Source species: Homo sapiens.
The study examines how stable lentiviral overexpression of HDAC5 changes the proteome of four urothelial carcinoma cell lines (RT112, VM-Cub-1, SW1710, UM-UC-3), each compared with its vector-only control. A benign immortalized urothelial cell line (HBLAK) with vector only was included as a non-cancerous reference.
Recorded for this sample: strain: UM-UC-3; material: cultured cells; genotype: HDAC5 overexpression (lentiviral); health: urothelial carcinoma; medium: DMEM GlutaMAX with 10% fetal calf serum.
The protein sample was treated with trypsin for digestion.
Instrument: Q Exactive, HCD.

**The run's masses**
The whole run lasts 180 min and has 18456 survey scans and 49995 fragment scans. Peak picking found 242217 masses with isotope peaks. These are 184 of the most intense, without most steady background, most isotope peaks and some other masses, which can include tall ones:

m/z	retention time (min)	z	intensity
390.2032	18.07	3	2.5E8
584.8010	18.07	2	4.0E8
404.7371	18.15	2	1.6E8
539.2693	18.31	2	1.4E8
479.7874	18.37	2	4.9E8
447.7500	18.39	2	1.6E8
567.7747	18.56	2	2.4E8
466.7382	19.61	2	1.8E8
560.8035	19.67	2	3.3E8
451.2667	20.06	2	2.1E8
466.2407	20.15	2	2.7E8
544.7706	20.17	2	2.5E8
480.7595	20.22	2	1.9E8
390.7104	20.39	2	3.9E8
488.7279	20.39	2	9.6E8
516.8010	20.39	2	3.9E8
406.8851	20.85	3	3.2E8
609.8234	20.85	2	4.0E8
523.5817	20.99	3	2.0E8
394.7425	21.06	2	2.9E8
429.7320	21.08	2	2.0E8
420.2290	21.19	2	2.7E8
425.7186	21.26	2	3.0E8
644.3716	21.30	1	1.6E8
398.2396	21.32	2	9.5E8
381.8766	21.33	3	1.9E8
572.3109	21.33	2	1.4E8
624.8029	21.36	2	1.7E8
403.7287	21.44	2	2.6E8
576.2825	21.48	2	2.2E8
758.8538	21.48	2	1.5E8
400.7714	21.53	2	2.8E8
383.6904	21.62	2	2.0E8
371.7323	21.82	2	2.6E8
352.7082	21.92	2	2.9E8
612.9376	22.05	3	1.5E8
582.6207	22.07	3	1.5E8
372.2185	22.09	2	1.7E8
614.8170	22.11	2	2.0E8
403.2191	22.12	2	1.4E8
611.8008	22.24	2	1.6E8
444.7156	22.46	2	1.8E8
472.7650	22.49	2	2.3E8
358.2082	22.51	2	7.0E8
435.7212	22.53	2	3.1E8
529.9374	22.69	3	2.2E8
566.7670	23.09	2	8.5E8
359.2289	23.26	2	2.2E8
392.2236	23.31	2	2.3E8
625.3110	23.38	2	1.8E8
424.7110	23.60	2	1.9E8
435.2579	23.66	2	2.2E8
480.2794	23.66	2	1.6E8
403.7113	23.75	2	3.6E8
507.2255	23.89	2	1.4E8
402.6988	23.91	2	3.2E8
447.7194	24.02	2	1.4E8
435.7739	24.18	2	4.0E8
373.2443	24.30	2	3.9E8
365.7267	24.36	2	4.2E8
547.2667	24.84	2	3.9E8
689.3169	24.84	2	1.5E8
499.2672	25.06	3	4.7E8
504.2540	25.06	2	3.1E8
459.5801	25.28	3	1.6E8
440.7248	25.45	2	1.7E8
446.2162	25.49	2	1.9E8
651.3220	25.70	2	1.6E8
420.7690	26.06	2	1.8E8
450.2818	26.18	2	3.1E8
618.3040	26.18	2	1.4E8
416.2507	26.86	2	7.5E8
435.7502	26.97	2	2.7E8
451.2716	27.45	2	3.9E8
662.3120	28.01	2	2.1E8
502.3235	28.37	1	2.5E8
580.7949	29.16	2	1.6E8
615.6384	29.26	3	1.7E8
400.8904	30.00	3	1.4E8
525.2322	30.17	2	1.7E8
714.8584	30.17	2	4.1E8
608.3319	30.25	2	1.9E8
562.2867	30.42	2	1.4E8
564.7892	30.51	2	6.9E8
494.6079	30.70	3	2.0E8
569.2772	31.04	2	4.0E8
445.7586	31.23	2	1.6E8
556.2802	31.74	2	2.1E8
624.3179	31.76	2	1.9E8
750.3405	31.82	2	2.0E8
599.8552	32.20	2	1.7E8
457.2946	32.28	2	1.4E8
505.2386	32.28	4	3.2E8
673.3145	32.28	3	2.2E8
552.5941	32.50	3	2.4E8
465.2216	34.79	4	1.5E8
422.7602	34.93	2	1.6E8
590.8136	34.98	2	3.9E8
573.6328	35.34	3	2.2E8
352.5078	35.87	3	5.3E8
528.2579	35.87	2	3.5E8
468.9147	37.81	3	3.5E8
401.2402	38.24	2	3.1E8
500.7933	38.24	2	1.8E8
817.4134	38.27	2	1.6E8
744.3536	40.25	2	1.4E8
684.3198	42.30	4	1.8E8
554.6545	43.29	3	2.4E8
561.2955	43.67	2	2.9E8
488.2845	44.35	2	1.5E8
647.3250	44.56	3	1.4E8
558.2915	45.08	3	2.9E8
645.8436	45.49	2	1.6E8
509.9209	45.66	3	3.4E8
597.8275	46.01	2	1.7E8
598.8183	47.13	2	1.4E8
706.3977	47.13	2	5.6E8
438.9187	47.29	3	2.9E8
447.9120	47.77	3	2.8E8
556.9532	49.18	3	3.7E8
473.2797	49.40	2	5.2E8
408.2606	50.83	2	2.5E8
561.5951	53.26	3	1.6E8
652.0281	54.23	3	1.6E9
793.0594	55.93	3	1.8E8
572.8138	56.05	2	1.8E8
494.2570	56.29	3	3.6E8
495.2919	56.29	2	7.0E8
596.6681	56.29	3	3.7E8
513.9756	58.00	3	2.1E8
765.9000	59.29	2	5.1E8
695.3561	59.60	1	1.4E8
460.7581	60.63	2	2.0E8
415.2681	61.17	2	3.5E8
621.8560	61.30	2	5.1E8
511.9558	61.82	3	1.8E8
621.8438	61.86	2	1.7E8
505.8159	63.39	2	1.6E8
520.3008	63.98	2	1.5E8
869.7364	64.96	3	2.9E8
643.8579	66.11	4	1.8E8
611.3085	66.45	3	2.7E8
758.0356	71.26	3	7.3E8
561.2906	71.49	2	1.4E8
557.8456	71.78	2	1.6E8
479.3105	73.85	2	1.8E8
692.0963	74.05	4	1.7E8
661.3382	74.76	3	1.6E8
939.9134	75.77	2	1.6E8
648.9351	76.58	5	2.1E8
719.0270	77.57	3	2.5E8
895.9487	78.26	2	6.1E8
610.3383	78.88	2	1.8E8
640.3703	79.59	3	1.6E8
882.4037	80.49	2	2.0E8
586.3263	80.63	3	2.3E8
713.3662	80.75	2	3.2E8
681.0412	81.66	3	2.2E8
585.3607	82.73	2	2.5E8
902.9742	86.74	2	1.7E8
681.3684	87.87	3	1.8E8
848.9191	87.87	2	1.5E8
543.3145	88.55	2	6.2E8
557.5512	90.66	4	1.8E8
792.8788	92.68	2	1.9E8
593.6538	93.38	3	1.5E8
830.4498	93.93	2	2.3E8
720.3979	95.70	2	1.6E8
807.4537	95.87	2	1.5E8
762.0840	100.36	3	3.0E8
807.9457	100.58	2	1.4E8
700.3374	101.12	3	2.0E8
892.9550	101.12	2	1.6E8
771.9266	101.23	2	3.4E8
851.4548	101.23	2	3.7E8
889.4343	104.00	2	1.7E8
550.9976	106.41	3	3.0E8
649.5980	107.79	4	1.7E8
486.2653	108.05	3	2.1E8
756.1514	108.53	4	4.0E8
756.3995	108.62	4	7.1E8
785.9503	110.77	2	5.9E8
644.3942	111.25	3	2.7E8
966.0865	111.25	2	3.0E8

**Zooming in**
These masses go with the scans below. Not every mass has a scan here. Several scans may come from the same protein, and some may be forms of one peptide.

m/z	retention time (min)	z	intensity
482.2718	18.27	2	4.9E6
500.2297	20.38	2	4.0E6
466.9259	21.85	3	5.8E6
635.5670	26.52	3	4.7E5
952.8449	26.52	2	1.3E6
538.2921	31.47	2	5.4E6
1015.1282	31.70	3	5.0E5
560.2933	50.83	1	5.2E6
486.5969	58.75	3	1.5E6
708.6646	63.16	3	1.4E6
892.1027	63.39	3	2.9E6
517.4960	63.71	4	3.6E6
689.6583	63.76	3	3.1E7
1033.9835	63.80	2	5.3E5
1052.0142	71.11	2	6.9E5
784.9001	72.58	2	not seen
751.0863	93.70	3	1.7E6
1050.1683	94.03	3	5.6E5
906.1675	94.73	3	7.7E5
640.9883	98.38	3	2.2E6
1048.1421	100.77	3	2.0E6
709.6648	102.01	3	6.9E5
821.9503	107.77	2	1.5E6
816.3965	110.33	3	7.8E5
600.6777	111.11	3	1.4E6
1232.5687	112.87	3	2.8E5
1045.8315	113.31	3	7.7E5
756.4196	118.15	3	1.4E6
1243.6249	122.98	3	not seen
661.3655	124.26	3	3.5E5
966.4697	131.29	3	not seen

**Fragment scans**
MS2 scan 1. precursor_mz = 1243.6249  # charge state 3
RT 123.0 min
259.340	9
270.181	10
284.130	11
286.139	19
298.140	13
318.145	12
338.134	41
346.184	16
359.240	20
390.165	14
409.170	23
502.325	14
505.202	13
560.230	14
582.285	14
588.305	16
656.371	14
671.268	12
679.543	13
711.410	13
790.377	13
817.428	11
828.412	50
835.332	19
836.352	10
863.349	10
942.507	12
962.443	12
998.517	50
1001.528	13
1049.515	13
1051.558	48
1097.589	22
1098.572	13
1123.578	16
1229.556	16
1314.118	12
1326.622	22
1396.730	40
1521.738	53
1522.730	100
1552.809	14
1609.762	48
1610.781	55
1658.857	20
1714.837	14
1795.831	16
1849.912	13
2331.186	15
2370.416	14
Hits: no peptide assigned

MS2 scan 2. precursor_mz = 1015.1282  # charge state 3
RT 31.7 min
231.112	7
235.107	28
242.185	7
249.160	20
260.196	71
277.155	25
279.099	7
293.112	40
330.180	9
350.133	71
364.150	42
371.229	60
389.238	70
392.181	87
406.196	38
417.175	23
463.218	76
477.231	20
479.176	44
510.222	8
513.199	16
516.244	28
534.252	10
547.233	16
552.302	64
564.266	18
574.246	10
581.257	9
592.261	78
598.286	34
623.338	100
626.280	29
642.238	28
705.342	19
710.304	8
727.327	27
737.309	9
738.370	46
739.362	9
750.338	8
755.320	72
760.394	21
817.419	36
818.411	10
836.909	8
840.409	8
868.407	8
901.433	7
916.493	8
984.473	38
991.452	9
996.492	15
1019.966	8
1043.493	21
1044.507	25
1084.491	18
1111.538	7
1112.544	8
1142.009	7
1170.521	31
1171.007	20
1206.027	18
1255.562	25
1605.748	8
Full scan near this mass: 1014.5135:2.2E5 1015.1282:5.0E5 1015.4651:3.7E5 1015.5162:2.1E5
Hits: {"ADFTVVAGDEGSSTTGGSSEENKGPSGSAVSR": "90%"}
Interpreted peaks:
m/z 417.175: b4-H2O
m/z 516.244: b5-H2O
m/z 534.252: b5
m/z 760.394: y8
m/z 817.419: y9
m/z 991.452: y21++
m/z 1019.966: y22++
m/z 1084.491: y23++
m/z 1142.009: y24++
m/z 1170.521: y25++
m/z 1206.027: y26++
m/z 1255.562: y27++
m/z 1605.748: y17

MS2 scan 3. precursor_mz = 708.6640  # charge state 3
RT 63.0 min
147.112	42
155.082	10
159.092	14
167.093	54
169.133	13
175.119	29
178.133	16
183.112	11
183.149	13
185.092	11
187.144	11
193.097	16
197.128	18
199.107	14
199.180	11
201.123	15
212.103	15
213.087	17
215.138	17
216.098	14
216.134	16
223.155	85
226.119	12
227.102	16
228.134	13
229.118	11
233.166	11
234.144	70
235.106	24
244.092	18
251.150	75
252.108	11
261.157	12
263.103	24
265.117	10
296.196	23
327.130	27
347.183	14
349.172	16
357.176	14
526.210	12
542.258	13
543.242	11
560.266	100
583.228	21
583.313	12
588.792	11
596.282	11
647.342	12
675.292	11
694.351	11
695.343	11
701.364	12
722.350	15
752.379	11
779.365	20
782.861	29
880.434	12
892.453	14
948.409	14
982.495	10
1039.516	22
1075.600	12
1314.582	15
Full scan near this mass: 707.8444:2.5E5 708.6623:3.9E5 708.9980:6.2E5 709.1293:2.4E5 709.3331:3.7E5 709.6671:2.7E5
Hits: {"HLNE(+57.02)IDLFHC(+57.02)IDPNDSK": "30%", "HLNEID(+57.02)LFHC(+57.02)IDPNDSK": "25%", "HLNEIDLFH(+57.02)C(+57.02)IDPNDSK": "15%", "anything else": "30%"}
Interpreted peaks (best match):
m/z 147.112: y1
m/z 185.092: int DP-CO
m/z 201.123: int ID-CO
m/z 212.103: int PN
m/z 213.087: int DP
m/z 216.134: y2-H2O
m/z 223.155: a2
m/z 228.134: int LN
m/z 229.118: int ID
m/z 233.166: int LF-CO
m/z 234.144: y2
m/z 251.150: b2
m/z 261.157: int LF
m/z 327.130: int DPN
m/z 347.183: b3-H2O
m/z 349.172: y3
m/z 526.210: int HC(+57.02)ID
m/z 542.258: y5-H2O
m/z 543.242: y9++
m/z 560.266: y5
m/z 588.792: b9++
m/z 675.292: y6
m/z 779.365: b6
m/z 782.861: b12++
m/z 892.453: b7
m/z 948.409: y8
m/z 1039.516: b8

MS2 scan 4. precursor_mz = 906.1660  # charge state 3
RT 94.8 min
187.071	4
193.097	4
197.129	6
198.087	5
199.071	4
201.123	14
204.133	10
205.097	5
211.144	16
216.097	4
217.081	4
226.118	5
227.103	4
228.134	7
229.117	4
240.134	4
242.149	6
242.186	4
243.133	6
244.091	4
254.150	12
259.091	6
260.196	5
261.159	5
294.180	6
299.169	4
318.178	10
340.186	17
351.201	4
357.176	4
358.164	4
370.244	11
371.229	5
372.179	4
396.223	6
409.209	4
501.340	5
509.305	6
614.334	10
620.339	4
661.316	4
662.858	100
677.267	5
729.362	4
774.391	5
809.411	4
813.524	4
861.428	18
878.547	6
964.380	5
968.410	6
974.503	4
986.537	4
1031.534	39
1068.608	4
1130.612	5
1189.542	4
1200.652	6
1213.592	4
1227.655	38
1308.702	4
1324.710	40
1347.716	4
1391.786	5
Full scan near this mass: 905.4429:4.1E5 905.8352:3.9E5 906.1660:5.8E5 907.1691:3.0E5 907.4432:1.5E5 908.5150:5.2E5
Hits: {"LKQPIGQIPLESSPPVGLSIEEVER via the M+1 peak": "90%"}
Interpreted peaks:
m/z 197.129: int PV
m/z 199.071: int ES-H2O
m/z 201.123: int LS
m/z 211.144: int PI
m/z 217.081: int ES
m/z 226.118: int QP
m/z 229.117: int EV
m/z 242.149: int QI
m/z 242.186: b2
m/z 243.133: int LE
m/z 254.150: int PVG
m/z 259.091: int EE
m/z 294.180: int PPV
m/z 299.169: int IGQ
m/z 340.186: int PLE
m/z 351.201: int PPVG
m/z 370.244: b3
m/z 371.229: int GLSI
m/z 372.179: int IEE
m/z 396.223: int QPIG
m/z 509.305: int PIGQI
m/z 614.334: y11++
m/z 661.316: y5
m/z 662.858: y12++
m/z 774.391: y6
m/z 861.428: y7
m/z 878.547: b8
m/z 974.503: y8
m/z 1031.534: y9
m/z 1130.612: y10
m/z 1227.655: y11
m/z 1324.710: y12
m/z 1391.786: b13

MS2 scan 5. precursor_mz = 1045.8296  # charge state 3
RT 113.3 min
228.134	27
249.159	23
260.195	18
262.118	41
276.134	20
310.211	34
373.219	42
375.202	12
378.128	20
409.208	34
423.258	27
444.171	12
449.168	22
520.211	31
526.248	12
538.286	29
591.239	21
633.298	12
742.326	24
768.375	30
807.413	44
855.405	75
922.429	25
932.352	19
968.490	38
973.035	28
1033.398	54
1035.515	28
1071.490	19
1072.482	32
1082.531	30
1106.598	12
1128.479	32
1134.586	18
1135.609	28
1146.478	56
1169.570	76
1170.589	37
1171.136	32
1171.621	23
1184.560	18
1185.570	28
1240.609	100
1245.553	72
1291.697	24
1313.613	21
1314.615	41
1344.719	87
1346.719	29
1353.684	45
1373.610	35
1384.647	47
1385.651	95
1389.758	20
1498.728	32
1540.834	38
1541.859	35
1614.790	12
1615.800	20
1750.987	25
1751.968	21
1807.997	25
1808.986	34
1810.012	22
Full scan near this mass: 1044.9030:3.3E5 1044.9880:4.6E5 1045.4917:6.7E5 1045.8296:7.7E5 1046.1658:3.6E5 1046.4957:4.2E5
Hits: {"LYDQC(+57.02)HDTLVQFGGFLASNLSTEDYIK via the M+1 peak": "90%"}
Interpreted peaks:
m/z 249.159: a2
m/z 260.195: y2
m/z 262.118: int FGG
m/z 375.202: int VQF
m/z 423.258: y3
m/z 538.286: y4
m/z 768.375: y6
m/z 855.405: y7
m/z 932.352: b7
m/z 968.490: y8
m/z 1033.398: b8
m/z 1082.531: y9
m/z 1128.479: b9-H2O
m/z 1146.478: b9
m/z 1169.570: y10
m/z 1240.609: y11
m/z 1245.553: b10
m/z 1353.684: y12
m/z 1373.610: b11
m/z 1614.790: y15
m/z 1615.800: y15 13C

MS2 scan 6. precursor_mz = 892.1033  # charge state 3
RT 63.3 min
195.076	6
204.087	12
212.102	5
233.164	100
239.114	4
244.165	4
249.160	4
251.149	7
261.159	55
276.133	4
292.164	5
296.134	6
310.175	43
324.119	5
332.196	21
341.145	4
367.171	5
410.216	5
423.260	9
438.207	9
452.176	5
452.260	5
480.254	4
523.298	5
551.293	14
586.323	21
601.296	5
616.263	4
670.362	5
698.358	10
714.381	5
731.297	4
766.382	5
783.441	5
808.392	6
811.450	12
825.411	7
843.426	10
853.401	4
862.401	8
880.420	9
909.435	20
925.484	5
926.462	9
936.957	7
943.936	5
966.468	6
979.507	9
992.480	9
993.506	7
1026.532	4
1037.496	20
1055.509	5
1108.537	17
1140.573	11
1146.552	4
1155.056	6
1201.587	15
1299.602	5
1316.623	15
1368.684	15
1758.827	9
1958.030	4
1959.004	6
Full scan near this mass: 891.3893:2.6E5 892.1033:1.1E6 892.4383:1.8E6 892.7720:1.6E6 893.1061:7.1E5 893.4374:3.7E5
Hits: {"NTLHLQM(+15.99)NSLRAEDTAVYYC(+57.02)KK via the M+3 peak": "30%", "anything else": "70%"}
Interpreted peaks:
m/z 698.358: b12++
m/z 843.426: y14-H2O++
m/z 862.401: b15-NH3++
m/z 909.435: y15++
m/z 1037.496: b18++
m/z 1055.509: b9

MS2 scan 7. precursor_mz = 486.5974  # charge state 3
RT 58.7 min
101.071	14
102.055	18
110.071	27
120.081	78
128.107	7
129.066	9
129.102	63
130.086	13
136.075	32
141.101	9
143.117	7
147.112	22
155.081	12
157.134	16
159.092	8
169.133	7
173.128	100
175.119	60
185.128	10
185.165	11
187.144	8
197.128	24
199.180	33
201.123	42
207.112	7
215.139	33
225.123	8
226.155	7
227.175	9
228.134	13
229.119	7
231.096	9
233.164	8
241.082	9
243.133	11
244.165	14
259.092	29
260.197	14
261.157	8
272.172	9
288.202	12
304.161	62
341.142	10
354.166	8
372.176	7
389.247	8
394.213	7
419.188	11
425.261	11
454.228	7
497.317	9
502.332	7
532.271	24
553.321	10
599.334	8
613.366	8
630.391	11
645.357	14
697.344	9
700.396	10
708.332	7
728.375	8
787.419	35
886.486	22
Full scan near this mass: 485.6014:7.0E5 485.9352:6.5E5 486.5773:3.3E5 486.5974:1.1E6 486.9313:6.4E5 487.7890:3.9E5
Hits: {"SIEEIVSFQHLR": "99%"}
Interpreted peaks:
m/z 101.071: Imm-Q
m/z 102.055: Imm-E
m/z 110.071: Imm-H
m/z 120.081: Imm-F
m/z 173.128: a2
m/z 175.119: y1
m/z 201.123: b2
m/z 288.202: y2
m/z 354.166: int IEE-H2O
m/z 372.176: int IEE
m/z 394.213: y6++
m/z 425.261: y3
m/z 553.321: y4
m/z 787.419: y6
m/z 886.486: y7

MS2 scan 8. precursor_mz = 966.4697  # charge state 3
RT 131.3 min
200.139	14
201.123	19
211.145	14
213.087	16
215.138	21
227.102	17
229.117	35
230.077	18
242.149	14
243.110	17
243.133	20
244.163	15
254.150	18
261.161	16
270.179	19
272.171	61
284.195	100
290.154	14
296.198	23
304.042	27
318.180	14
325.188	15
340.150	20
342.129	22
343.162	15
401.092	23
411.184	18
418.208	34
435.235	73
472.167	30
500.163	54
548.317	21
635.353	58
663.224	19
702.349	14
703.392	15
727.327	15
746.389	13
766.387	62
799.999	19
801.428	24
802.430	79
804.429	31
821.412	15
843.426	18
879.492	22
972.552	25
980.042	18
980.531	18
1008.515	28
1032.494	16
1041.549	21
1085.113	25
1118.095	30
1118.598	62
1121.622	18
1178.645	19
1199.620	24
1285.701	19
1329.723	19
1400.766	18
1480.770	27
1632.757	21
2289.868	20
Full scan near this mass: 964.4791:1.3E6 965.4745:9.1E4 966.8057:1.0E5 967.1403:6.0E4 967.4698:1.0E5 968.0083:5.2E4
Hits: {"C(+39.99)C(+57.02)PVYFELRPVVETGVELMSLPYR": "90%"}
Interpreted peaks:
m/z 296.198: int PVV
m/z 304.042: b2
m/z 318.180: y5++
m/z 401.092: b3
m/z 418.208: y3-NH3
m/z 435.235: y3
m/z 472.167: a4
m/z 500.163: b4
m/z 548.317: y4
m/z 635.353: y5
m/z 663.224: b5
m/z 766.387: y6
m/z 980.042: y17++
m/z 1008.515: y8
m/z 1118.095: y19++
m/z 1118.598: y19++ 13C
m/z 1199.620: y20++
m/z 1632.757: b13

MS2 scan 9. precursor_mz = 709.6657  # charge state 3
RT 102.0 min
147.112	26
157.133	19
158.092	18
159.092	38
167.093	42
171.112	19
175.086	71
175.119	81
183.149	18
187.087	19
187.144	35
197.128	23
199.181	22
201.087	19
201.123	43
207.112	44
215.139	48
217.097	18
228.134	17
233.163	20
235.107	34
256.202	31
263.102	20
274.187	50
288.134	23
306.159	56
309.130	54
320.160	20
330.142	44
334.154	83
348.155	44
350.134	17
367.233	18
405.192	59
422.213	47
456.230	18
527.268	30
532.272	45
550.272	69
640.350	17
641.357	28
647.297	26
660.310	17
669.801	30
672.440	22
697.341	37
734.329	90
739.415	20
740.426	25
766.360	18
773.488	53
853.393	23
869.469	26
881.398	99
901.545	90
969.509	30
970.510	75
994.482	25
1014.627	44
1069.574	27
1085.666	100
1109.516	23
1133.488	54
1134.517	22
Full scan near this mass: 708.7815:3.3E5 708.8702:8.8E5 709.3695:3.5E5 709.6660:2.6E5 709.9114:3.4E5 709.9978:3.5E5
Hits: {"(+57.02)-HNIQFSSFDIFSDEEVR": "65%", "H(+57.02)NIQFSSFDIFSDEEVR": "10%", "anything else": "25%"}
Interpreted peaks (best match):
m/z 158.092: y1-NH3
m/z 167.093: a1
m/z 175.119: y1
m/z 274.187: y2
m/z 309.130: b2
m/z 350.134: int SFD
m/z 405.192: b3-NH3
m/z 422.213: b3
m/z 532.272: y4
m/z 550.272: b4
m/z 647.297: y5
m/z 697.341: b5
m/z 734.329: y6
m/z 766.360: b6-H2O
m/z 853.393: y14++
m/z 881.398: y7
m/z 994.482: y8
m/z 1109.516: y9

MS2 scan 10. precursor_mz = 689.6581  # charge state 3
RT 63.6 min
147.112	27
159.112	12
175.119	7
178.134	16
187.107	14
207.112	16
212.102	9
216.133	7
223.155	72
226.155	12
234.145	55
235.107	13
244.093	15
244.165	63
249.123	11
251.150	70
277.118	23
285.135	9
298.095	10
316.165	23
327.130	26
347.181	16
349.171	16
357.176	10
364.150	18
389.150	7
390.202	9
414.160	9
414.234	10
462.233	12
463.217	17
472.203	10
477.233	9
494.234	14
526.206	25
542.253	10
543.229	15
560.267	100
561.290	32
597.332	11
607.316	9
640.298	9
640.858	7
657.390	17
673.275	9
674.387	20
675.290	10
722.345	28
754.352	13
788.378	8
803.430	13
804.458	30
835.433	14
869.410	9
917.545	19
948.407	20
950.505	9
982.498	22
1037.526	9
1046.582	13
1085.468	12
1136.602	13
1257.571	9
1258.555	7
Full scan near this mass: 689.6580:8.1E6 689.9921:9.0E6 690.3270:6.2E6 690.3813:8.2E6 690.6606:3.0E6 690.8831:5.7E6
Hits: {"HLNEIDLFHC(+57.02)IDPNDSK": "99%"}
Interpreted peaks:
m/z 147.112: y1
m/z 212.102: int PN
m/z 216.133: y2-H2O
m/z 223.155: a2
m/z 234.145: y2
m/z 244.093: int NE
m/z 251.150: b2
m/z 285.135: int FH
m/z 298.095: int HC(+57.02)
m/z 327.130: int DPN
m/z 347.181: b3-H2O
m/z 349.171: y3
m/z 357.176: int LNE
m/z 389.150: int C(+57.02)ID
m/z 414.160: int PNDS
m/z 463.217: y4
m/z 472.203: int NEID
m/z 494.234: b4
m/z 526.206: int HC(+57.02)ID
m/z 542.253: y5-H2O
m/z 560.267: y5
m/z 607.316: b5
m/z 640.298: b10++
m/z 675.290: y6
m/z 722.345: b6
m/z 754.352: b12++
m/z 788.378: y7
m/z 835.433: b7
m/z 948.407: y8
m/z 982.498: b8
m/z 1085.468: y9

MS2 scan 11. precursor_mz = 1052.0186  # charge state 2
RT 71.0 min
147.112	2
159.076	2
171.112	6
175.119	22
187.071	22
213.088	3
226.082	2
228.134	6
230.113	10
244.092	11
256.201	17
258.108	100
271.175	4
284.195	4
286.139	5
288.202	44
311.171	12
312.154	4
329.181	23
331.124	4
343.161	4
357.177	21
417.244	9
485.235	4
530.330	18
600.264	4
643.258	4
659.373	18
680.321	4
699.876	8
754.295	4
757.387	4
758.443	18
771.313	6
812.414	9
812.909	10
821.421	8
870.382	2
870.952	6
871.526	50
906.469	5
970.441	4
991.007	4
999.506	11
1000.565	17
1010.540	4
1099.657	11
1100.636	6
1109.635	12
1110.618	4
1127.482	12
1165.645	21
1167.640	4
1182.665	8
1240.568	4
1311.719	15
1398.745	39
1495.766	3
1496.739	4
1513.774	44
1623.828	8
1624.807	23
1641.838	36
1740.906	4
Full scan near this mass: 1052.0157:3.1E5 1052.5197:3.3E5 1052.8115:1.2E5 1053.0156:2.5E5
Hits: unknown

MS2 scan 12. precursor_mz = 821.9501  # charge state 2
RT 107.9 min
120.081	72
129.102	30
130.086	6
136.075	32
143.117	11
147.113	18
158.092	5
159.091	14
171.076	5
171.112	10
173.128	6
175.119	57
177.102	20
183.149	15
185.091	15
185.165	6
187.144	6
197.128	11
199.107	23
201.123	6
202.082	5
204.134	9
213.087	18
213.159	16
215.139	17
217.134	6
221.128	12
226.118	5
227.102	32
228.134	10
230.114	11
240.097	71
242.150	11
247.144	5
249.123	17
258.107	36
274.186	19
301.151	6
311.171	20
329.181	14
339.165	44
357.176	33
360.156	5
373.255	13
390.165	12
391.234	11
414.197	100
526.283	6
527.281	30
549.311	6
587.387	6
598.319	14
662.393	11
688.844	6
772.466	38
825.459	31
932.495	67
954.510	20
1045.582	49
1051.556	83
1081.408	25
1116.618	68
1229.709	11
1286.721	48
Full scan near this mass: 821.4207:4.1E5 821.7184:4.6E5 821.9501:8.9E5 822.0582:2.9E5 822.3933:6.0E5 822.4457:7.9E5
Hits: {"(+42.01)-AGSVGLALC(+57.02)GQTLVVR": "99%"}
Interpreted peaks:
m/z 143.117: int GL-CO
m/z 158.092: y1-NH3
m/z 171.076: b2
m/z 171.112: int GL
m/z 175.119: y1
m/z 185.165: int LV-CO
m/z 187.144: int TL-CO
m/z 197.128: int TL-H2O
m/z 213.159: int LV
m/z 215.139: int TL
m/z 230.114: a3
m/z 240.097: b3-H2O
m/z 242.150: int GLA
m/z 258.107: b3
m/z 274.186: y2
m/z 301.151: int GSVG
m/z 329.181: a4
m/z 339.165: b4-H2O
m/z 357.176: b4
m/z 373.255: y3
m/z 414.197: b5
m/z 527.281: b6
m/z 587.387: y5
m/z 598.319: b7
m/z 772.466: y7
m/z 932.495: y8
m/z 1045.582: y9
m/z 1116.618: y10
m/z 1229.709: y11
m/z 1286.721: y12

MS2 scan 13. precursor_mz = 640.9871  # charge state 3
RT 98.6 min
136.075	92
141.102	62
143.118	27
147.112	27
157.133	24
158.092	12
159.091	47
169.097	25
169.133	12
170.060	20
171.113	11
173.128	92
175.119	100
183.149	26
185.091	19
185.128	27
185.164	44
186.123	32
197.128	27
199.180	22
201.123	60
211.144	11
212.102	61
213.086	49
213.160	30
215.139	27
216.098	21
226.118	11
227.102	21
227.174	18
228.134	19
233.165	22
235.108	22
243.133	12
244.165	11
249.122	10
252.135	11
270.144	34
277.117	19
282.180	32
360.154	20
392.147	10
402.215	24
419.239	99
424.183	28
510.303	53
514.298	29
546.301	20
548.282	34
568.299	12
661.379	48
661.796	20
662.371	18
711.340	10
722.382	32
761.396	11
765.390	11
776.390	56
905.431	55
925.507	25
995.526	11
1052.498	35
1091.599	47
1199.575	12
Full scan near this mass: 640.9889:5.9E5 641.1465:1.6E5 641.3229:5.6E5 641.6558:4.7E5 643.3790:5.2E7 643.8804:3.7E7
Hits: {"(+57.02)-KIPNPDFFEDLEPFR": "90%"}
Interpreted peaks:
m/z 141.102: b2-H2O++
m/z 158.092: y1-NH3
m/z 175.119: y1
m/z 186.123: b1
m/z 282.180: b2-NH3
m/z 360.154: int PDF
m/z 392.147: int FED
m/z 402.215: y3-NH3
m/z 419.239: y3
m/z 424.183: int PNPD
m/z 510.303: b4
m/z 548.282: y4
m/z 722.382: b6
m/z 776.390: y6
m/z 905.431: y7
m/z 1052.498: y8
m/z 1199.575: y9

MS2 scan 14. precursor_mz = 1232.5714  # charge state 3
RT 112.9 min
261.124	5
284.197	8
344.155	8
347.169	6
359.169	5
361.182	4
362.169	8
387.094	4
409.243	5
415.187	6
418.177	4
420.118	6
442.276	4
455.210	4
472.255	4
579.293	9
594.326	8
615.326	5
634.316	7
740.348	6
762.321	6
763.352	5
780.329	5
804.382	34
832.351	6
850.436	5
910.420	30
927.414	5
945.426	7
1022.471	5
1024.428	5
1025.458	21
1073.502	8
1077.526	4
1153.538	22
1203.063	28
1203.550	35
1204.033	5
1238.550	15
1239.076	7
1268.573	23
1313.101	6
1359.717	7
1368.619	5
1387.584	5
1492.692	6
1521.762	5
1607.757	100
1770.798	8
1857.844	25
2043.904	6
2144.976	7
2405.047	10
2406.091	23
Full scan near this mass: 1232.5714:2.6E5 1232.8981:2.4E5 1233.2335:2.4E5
Hits: {"AIVEDC(+57.02)SGIQFAPYTWSYPEIDKDFESSGLDR": "99%"}
Interpreted peaks:
m/z 261.124: int PY
m/z 284.197: b3
m/z 347.169: int QFA
m/z 362.169: int PYT
m/z 418.177: int C(+57.02)SGI
m/z 420.118: int DC(+57.02)SG
m/z 455.210: int PEID
m/z 634.316: y6
m/z 763.352: y7
m/z 804.382: y14++
m/z 832.351: b8
m/z 910.420: y8
m/z 927.414: b9-H2O
m/z 945.426: b9
m/z 1022.471: y17++
m/z 1025.458: y9
m/z 1073.502: b10
m/z 1153.538: y10
m/z 1203.063: y20++
m/z 1203.550: b11-NH3
m/z 1238.550: y21++
m/z 1268.573: y11
m/z 1492.692: y13-H2O
m/z 1607.757: y14
m/z 1770.798: y15
m/z 1857.844: y16
m/z 2043.904: y17
m/z 2144.976: y18
m/z 2405.047: y20

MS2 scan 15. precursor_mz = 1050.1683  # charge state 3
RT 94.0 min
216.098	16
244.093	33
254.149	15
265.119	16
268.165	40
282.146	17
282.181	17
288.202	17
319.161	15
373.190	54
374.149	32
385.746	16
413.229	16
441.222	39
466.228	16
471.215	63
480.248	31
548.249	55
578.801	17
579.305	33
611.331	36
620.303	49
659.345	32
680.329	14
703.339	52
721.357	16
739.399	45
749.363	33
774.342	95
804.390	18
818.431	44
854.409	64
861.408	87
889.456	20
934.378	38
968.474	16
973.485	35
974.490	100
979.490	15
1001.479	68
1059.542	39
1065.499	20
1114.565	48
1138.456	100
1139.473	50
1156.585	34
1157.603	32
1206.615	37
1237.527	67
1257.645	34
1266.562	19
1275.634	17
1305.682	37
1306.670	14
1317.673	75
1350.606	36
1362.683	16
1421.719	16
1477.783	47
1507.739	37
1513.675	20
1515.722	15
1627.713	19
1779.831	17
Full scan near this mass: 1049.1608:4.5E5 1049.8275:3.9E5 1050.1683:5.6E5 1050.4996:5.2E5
Hits: {"GVFHGIENFINEASYMSILGM(+15.99)TPGFRDK via the M+2 peak": "25%", "GVFHGIENFINEASYM(+15.99)SILGMTPGFRDK via the M+2 peak": "15%", "GVFHGIENFIN(+0.98)EASYMSILGM(+15.99)TPGFRDK via the M+1 peak": "15%", "anything else": "45%"}
Interpreted peaks (best match):
m/z 413.229: a4
m/z 441.222: b4
m/z 611.331: b6
m/z 749.363: b14-H2O++
m/z 854.409: b8
m/z 973.485: a9
m/z 974.490: a9 13C
m/z 1001.479: b9
m/z 1114.565: b10
m/z 1515.722: b14

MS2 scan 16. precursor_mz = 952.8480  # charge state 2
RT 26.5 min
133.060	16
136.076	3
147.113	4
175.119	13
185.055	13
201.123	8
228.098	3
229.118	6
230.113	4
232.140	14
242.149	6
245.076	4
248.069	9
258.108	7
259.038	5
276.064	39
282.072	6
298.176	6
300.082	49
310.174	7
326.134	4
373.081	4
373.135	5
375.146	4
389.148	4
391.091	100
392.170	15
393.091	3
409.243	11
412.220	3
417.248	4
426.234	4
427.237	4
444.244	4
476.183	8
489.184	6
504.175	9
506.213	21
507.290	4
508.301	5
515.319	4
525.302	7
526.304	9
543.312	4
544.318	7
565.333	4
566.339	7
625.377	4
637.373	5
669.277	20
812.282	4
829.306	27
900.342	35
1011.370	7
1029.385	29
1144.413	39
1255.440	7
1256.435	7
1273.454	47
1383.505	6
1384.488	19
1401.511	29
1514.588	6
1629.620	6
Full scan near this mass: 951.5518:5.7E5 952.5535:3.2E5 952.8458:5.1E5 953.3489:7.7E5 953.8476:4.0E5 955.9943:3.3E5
Hits: {"DC(+57.02)DLQEDEAC(+57.02)YNC(+57.02)GR": "99%"}
Interpreted peaks:
m/z 136.076: Imm-Y
m/z 175.119: y1
m/z 201.123: int DL-CO
m/z 229.118: int DL
m/z 230.113: int QE-CO
m/z 232.140: y2
m/z 242.149: int LQ
m/z 245.076: int ED
m/z 248.069: a2
m/z 258.108: int QE
m/z 276.064: b2
m/z 373.081: b3-H2O
m/z 373.135: int QED
m/z 375.146: y3-NH3
m/z 389.148: int C(+57.02)DL
m/z 391.091: b3
m/z 392.170: y3
m/z 476.183: a4
m/z 489.184: y4-NH3
m/z 504.175: b4
m/z 506.213: y4
m/z 669.277: y5
m/z 812.282: y6-NH3
m/z 829.306: y6
m/z 900.342: y7
m/z 1011.370: y8-H2O
m/z 1029.385: y8
m/z 1144.413: y9
m/z 1255.440: y10-H2O
m/z 1256.435: y10-NH3
m/z 1273.454: y10
m/z 1383.505: y11-H2O
m/z 1384.488: y11-NH3
m/z 1401.511: y11
m/z 1514.588: y12
m/z 1629.620: y13

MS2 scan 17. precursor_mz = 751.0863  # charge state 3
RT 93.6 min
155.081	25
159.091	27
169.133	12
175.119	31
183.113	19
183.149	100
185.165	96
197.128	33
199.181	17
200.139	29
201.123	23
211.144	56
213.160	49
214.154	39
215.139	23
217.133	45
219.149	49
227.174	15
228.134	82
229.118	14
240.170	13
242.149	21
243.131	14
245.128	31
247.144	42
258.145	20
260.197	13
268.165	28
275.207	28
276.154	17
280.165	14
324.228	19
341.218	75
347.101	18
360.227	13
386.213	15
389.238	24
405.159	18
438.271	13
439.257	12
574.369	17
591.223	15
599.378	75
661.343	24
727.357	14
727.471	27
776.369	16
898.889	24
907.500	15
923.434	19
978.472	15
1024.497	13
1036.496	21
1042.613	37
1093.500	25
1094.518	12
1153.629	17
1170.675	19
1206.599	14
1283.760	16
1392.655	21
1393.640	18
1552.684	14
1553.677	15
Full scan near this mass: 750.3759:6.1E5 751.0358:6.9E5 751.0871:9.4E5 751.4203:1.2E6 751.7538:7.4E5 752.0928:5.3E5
Hits: {"(+57.02)-IGPILDNSTLQSEVKPILEK": "35%", "anything else": "65%"}
Interpreted peaks:
m/z 200.139: a2
m/z 228.134: b2
m/z 258.145: y2-H2O
m/z 268.165: int GPI
m/z 276.154: y2
m/z 324.228: int PIL
m/z 389.238: y3
m/z 438.271: b4
m/z 439.257: int PILD
m/z 599.378: y5
m/z 727.471: y6
m/z 907.500: y16++
m/z 1042.613: y9
m/z 1170.675: y10
m/z 1283.760: y11

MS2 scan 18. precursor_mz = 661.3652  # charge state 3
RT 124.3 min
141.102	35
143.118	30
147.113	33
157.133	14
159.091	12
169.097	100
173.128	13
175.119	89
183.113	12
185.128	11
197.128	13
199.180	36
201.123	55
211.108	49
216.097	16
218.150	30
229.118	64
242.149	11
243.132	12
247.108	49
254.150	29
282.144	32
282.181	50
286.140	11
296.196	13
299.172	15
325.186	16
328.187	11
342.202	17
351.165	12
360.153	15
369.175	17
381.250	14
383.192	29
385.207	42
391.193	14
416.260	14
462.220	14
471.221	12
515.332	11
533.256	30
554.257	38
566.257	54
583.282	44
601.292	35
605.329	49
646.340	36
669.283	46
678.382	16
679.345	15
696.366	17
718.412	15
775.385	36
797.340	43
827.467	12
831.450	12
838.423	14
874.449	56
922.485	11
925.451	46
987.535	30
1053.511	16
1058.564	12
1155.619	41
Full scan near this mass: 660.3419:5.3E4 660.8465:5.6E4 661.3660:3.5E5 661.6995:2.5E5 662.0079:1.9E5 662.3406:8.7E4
Hits: {"(+57.02)-QLSQSLLPAIVELAEDAK": "70%", "anything else": "30%"}
Interpreted peaks:
m/z 147.113: y1
m/z 201.123: y2-NH3
m/z 218.150: y2
m/z 282.144: b2-NH3
m/z 282.181: int LPA
m/z 299.172: b2
m/z 342.202: int IVE
m/z 369.175: b3-NH3
m/z 381.250: int PAIV
m/z 462.220: y4
m/z 533.256: y5
m/z 583.282: b5-H2O
m/z 601.292: b5
m/z 646.340: y6
m/z 696.366: b6-H2O
m/z 775.385: y7
m/z 827.467: b7
m/z 874.449: y8
m/z 987.535: y9
m/z 1058.564: y10
m/z 1155.619: y11

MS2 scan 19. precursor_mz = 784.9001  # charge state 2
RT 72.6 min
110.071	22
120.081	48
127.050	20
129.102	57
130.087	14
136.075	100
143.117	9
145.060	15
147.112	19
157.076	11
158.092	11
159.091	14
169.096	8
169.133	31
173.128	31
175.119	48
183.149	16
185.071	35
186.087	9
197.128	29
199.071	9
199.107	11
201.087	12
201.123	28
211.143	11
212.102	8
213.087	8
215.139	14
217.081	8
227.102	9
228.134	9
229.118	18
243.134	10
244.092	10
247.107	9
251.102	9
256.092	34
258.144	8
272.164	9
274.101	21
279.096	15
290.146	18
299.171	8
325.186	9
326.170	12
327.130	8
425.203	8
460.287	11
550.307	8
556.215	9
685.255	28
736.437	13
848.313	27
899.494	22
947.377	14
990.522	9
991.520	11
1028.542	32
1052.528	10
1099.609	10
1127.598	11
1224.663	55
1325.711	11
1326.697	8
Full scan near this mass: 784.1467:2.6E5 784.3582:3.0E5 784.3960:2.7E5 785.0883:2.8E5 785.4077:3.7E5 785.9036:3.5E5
Hits: {"GSEAPVEYYIVSVR": "99%"}
Interpreted peaks:
m/z 127.050: b2-H2O
m/z 136.075: Imm-Y
m/z 145.060: b2
m/z 158.092: y1-NH3
m/z 175.119: y1
m/z 256.092: b3-H2O
m/z 274.101: b3
m/z 326.170: int PVE
m/z 327.130: b4-H2O
m/z 460.287: y4
m/z 736.437: y6
m/z 899.494: y7
m/z 1028.542: y8
m/z 1127.598: y9
m/z 1224.663: y10

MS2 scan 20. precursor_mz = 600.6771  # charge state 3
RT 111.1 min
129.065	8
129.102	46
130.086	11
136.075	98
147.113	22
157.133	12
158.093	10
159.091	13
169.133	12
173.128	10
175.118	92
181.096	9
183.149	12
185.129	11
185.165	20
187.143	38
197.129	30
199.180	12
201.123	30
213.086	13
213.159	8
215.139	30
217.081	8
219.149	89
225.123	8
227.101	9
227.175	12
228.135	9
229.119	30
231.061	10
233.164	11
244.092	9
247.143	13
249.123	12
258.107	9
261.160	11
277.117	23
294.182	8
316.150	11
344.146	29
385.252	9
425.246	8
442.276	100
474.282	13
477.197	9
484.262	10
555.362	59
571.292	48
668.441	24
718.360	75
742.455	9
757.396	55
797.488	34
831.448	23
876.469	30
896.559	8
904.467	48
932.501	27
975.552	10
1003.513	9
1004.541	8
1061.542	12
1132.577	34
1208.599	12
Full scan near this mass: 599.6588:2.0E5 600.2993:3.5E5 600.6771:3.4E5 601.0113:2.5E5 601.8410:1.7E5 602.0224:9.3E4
Hits: {"RGIFPEGFVELLGPLR": "99%"}
Interpreted peaks:
m/z 158.093: y1-NH3
m/z 175.118: y1
m/z 385.252: y3
m/z 425.246: y4-NH3
m/z 442.276: y4
m/z 474.282: b4
m/z 555.362: y5
m/z 668.441: y6
m/z 757.396: b7
m/z 797.488: y7
m/z 876.469: a8
m/z 896.559: y8
m/z 904.467: b8
m/z 1132.577: b10

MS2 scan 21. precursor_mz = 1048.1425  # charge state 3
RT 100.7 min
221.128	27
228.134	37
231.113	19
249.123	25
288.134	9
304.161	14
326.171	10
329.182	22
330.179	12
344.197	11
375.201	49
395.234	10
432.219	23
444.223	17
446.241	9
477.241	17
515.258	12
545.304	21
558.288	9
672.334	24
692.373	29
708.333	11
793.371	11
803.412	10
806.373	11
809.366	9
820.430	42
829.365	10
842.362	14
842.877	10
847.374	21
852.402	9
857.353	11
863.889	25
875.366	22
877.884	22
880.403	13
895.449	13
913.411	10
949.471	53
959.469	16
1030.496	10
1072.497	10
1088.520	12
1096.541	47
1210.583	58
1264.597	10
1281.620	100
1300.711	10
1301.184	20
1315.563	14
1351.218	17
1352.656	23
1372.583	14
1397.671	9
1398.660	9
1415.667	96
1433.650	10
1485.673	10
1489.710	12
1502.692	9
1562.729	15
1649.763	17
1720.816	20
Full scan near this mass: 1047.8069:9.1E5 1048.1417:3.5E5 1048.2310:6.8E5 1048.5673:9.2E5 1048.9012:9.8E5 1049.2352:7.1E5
Hits: no reliable match

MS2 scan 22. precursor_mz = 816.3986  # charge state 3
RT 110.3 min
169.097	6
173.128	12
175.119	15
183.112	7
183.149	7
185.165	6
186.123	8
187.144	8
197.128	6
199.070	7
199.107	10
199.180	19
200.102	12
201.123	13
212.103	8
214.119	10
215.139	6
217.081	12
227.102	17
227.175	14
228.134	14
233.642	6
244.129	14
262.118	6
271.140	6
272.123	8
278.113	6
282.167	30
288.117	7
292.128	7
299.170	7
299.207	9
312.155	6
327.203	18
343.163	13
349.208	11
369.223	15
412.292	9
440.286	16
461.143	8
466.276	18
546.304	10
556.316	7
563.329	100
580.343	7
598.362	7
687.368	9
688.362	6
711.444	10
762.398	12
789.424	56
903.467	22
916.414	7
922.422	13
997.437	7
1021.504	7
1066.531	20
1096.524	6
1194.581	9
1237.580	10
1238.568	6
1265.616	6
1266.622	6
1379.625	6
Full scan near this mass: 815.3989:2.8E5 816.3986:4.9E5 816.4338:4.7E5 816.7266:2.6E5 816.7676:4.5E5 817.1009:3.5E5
Hits: {"M(+15.99)TTLFC(+57.02)INVLSEVC(+57.02)GQDITTK via the M+1 peak": "85%", "anything else": "15%"}
Interpreted peaks:
m/z 349.208: y3
m/z 687.368: y6-H2O
m/z 688.362: y6-NH3
m/z 762.398: y7
m/z 922.422: y8
m/z 997.437: b8
m/z 1021.504: y9
m/z 1096.524: b9
m/z 1237.580: y11

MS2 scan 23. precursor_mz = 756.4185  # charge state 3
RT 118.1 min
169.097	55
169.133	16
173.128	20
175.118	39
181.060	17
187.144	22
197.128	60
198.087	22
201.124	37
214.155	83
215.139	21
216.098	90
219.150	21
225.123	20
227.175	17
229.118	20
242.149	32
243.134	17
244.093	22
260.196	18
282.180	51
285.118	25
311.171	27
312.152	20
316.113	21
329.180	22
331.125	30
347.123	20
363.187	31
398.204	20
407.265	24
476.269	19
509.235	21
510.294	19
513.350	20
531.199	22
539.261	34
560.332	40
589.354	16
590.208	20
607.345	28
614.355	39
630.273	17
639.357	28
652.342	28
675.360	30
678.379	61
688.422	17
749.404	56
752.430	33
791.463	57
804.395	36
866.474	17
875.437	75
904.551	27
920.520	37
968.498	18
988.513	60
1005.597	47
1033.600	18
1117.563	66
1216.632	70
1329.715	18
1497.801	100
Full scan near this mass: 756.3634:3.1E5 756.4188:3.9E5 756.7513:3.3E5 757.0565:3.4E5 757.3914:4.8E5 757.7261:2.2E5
Hits: {"QLSQSLLPAIVELAEDAKWR": "99%"}
Interpreted peaks:
m/z 169.097: int PA
m/z 173.128: int LS-CO
m/z 175.118: y1
m/z 198.087: int SQ-H2O
m/z 201.124: int LS
m/z 214.155: a2
m/z 215.139: int EL-CO
m/z 216.098: int SQ
m/z 225.123: b2-NH3
m/z 227.175: int LL
m/z 229.118: int VE
m/z 242.149: b2
m/z 243.134: int EL
m/z 282.180: int LPA
m/z 311.171: b3-H2O
m/z 312.152: b3-NH3
m/z 316.113: int AED
m/z 329.180: b3
m/z 510.294: int PAIVE
m/z 560.332: y4
m/z 675.360: y5
m/z 749.404: y13++
m/z 752.430: b7-H2O
m/z 804.395: y6
m/z 875.437: y7
m/z 920.520: b9-H2O
m/z 988.513: y8
m/z 1033.600: b10-H2O
m/z 1117.563: y9
m/z 1216.632: y10
m/z 1329.715: y11
m/z 1497.801: y13

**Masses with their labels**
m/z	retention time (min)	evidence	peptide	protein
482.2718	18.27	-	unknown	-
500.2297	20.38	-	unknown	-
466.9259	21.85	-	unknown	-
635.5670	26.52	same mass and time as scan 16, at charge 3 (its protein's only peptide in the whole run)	DC(+57.02)DLQEDEAC(+57.02)YNC(+57.02)GR	CNBP (rests on one peptide)
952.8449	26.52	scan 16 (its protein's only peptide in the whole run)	DC(+57.02)DLQEDEAC(+57.02)YNC(+57.02)GR	CNBP (rests on one peptide)
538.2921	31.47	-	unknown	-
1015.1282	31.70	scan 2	ADFTVVAGDEGSSTTGGSSEENKGPSGSAVSR	LIG3
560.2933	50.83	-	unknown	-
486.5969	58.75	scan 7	SIEEIVSFQHLR	LRRC8C
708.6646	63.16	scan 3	HLNE(+57.02)IDLFHC(+57.02)IDPNDSK (only a guess)	PTGES3, if the peptide is right
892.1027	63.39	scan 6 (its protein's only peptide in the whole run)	NTLHLQM(+15.99)NSLRAEDTAVYYC(+57.02)KK via the M+3 peak (only a guess)	IGHV3-38-3, if the peptide is right (rests on one peptide)
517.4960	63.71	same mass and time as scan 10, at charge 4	HLNEIDLFHC(+57.02)IDPNDSK	PTGES3
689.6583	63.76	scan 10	HLNEIDLFHC(+57.02)IDPNDSK	PTGES3
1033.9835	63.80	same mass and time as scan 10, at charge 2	HLNEIDLFHC(+57.02)IDPNDSK	PTGES3
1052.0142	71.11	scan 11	unknown	-
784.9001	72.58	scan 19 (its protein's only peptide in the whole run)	GSEAPVEYYIVSVR	FAT4 (rests on one peptide)
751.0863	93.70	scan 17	(+57.02)-IGPILDNSTLQSEVKPILEK (only a guess)	PPP2R1A, if the peptide is right
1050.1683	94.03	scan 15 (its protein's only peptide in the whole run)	GVFHGIENFINEASYMSILGM(+15.99)TPGFRDK via the M+2 peak (only a guess)	GLUD2, if the peptide is right (rests on one peptide)
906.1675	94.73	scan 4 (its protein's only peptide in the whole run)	LKQPIGQIPLESSPPVGLSIEEVER via the M+1 peak	FAT4 (rests on one peptide)
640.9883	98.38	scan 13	(+57.02)-KIPNPDFFEDLEPFR	CANX
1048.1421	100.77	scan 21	unknown	-
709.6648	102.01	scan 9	(+57.02)-HNIQFSSFDIFSDEEVR (uncertain)	GLRX3, if the peptide is right
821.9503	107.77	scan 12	(+42.01)-AGSVGLALC(+57.02)GQTLVVR	WDR4
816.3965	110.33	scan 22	M(+15.99)TTLFC(+57.02)INVLSEVC(+57.02)GQDITTK via the M+1 peak	PPP2R1A
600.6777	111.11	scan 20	RGIFPEGFVELLGPLR	DNMBP
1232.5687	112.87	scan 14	AIVEDC(+57.02)SGIQFAPYTWSYPEIDKDFESSGLDR	TBCC
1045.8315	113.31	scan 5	LYDQC(+57.02)HDTLVQFGGFLASNLSTEDYIK via the M+1 peak	THOC2
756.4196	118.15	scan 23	QLSQSLLPAIVELAEDAKWR	PPP2R1A (or a close relative)
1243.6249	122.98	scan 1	unknown	-
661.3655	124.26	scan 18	(+57.02)-QLSQSLLPAIVELAEDAK (uncertain)	PPP2R1A (or a close relative), if the peptide is right
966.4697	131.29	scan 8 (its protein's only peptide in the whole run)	C(+39.99)C(+57.02)PVYFELRPVVETGVELMSLPYR	CHAF1B (rests on one peptide)

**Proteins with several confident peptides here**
- Scans 4 and 19: 2 peptides of Protocadherin Fat 4 (FAT4, Q6V0I7). These scans cover residues 1658-1671 and 4770-4794 of its 4981 residues.
- Scans 22 and 23: 2 peptides of Serine/threonine-protein phosphatase 2A 65 kDa regulatory subunit A alpha isoform (PPP2R1A, P30153). These scans cover residues 399-418 and 499-519 of its 589 residues. 1 of the peptides could also come from a close relative. Scans 17 and 18 may belong here too.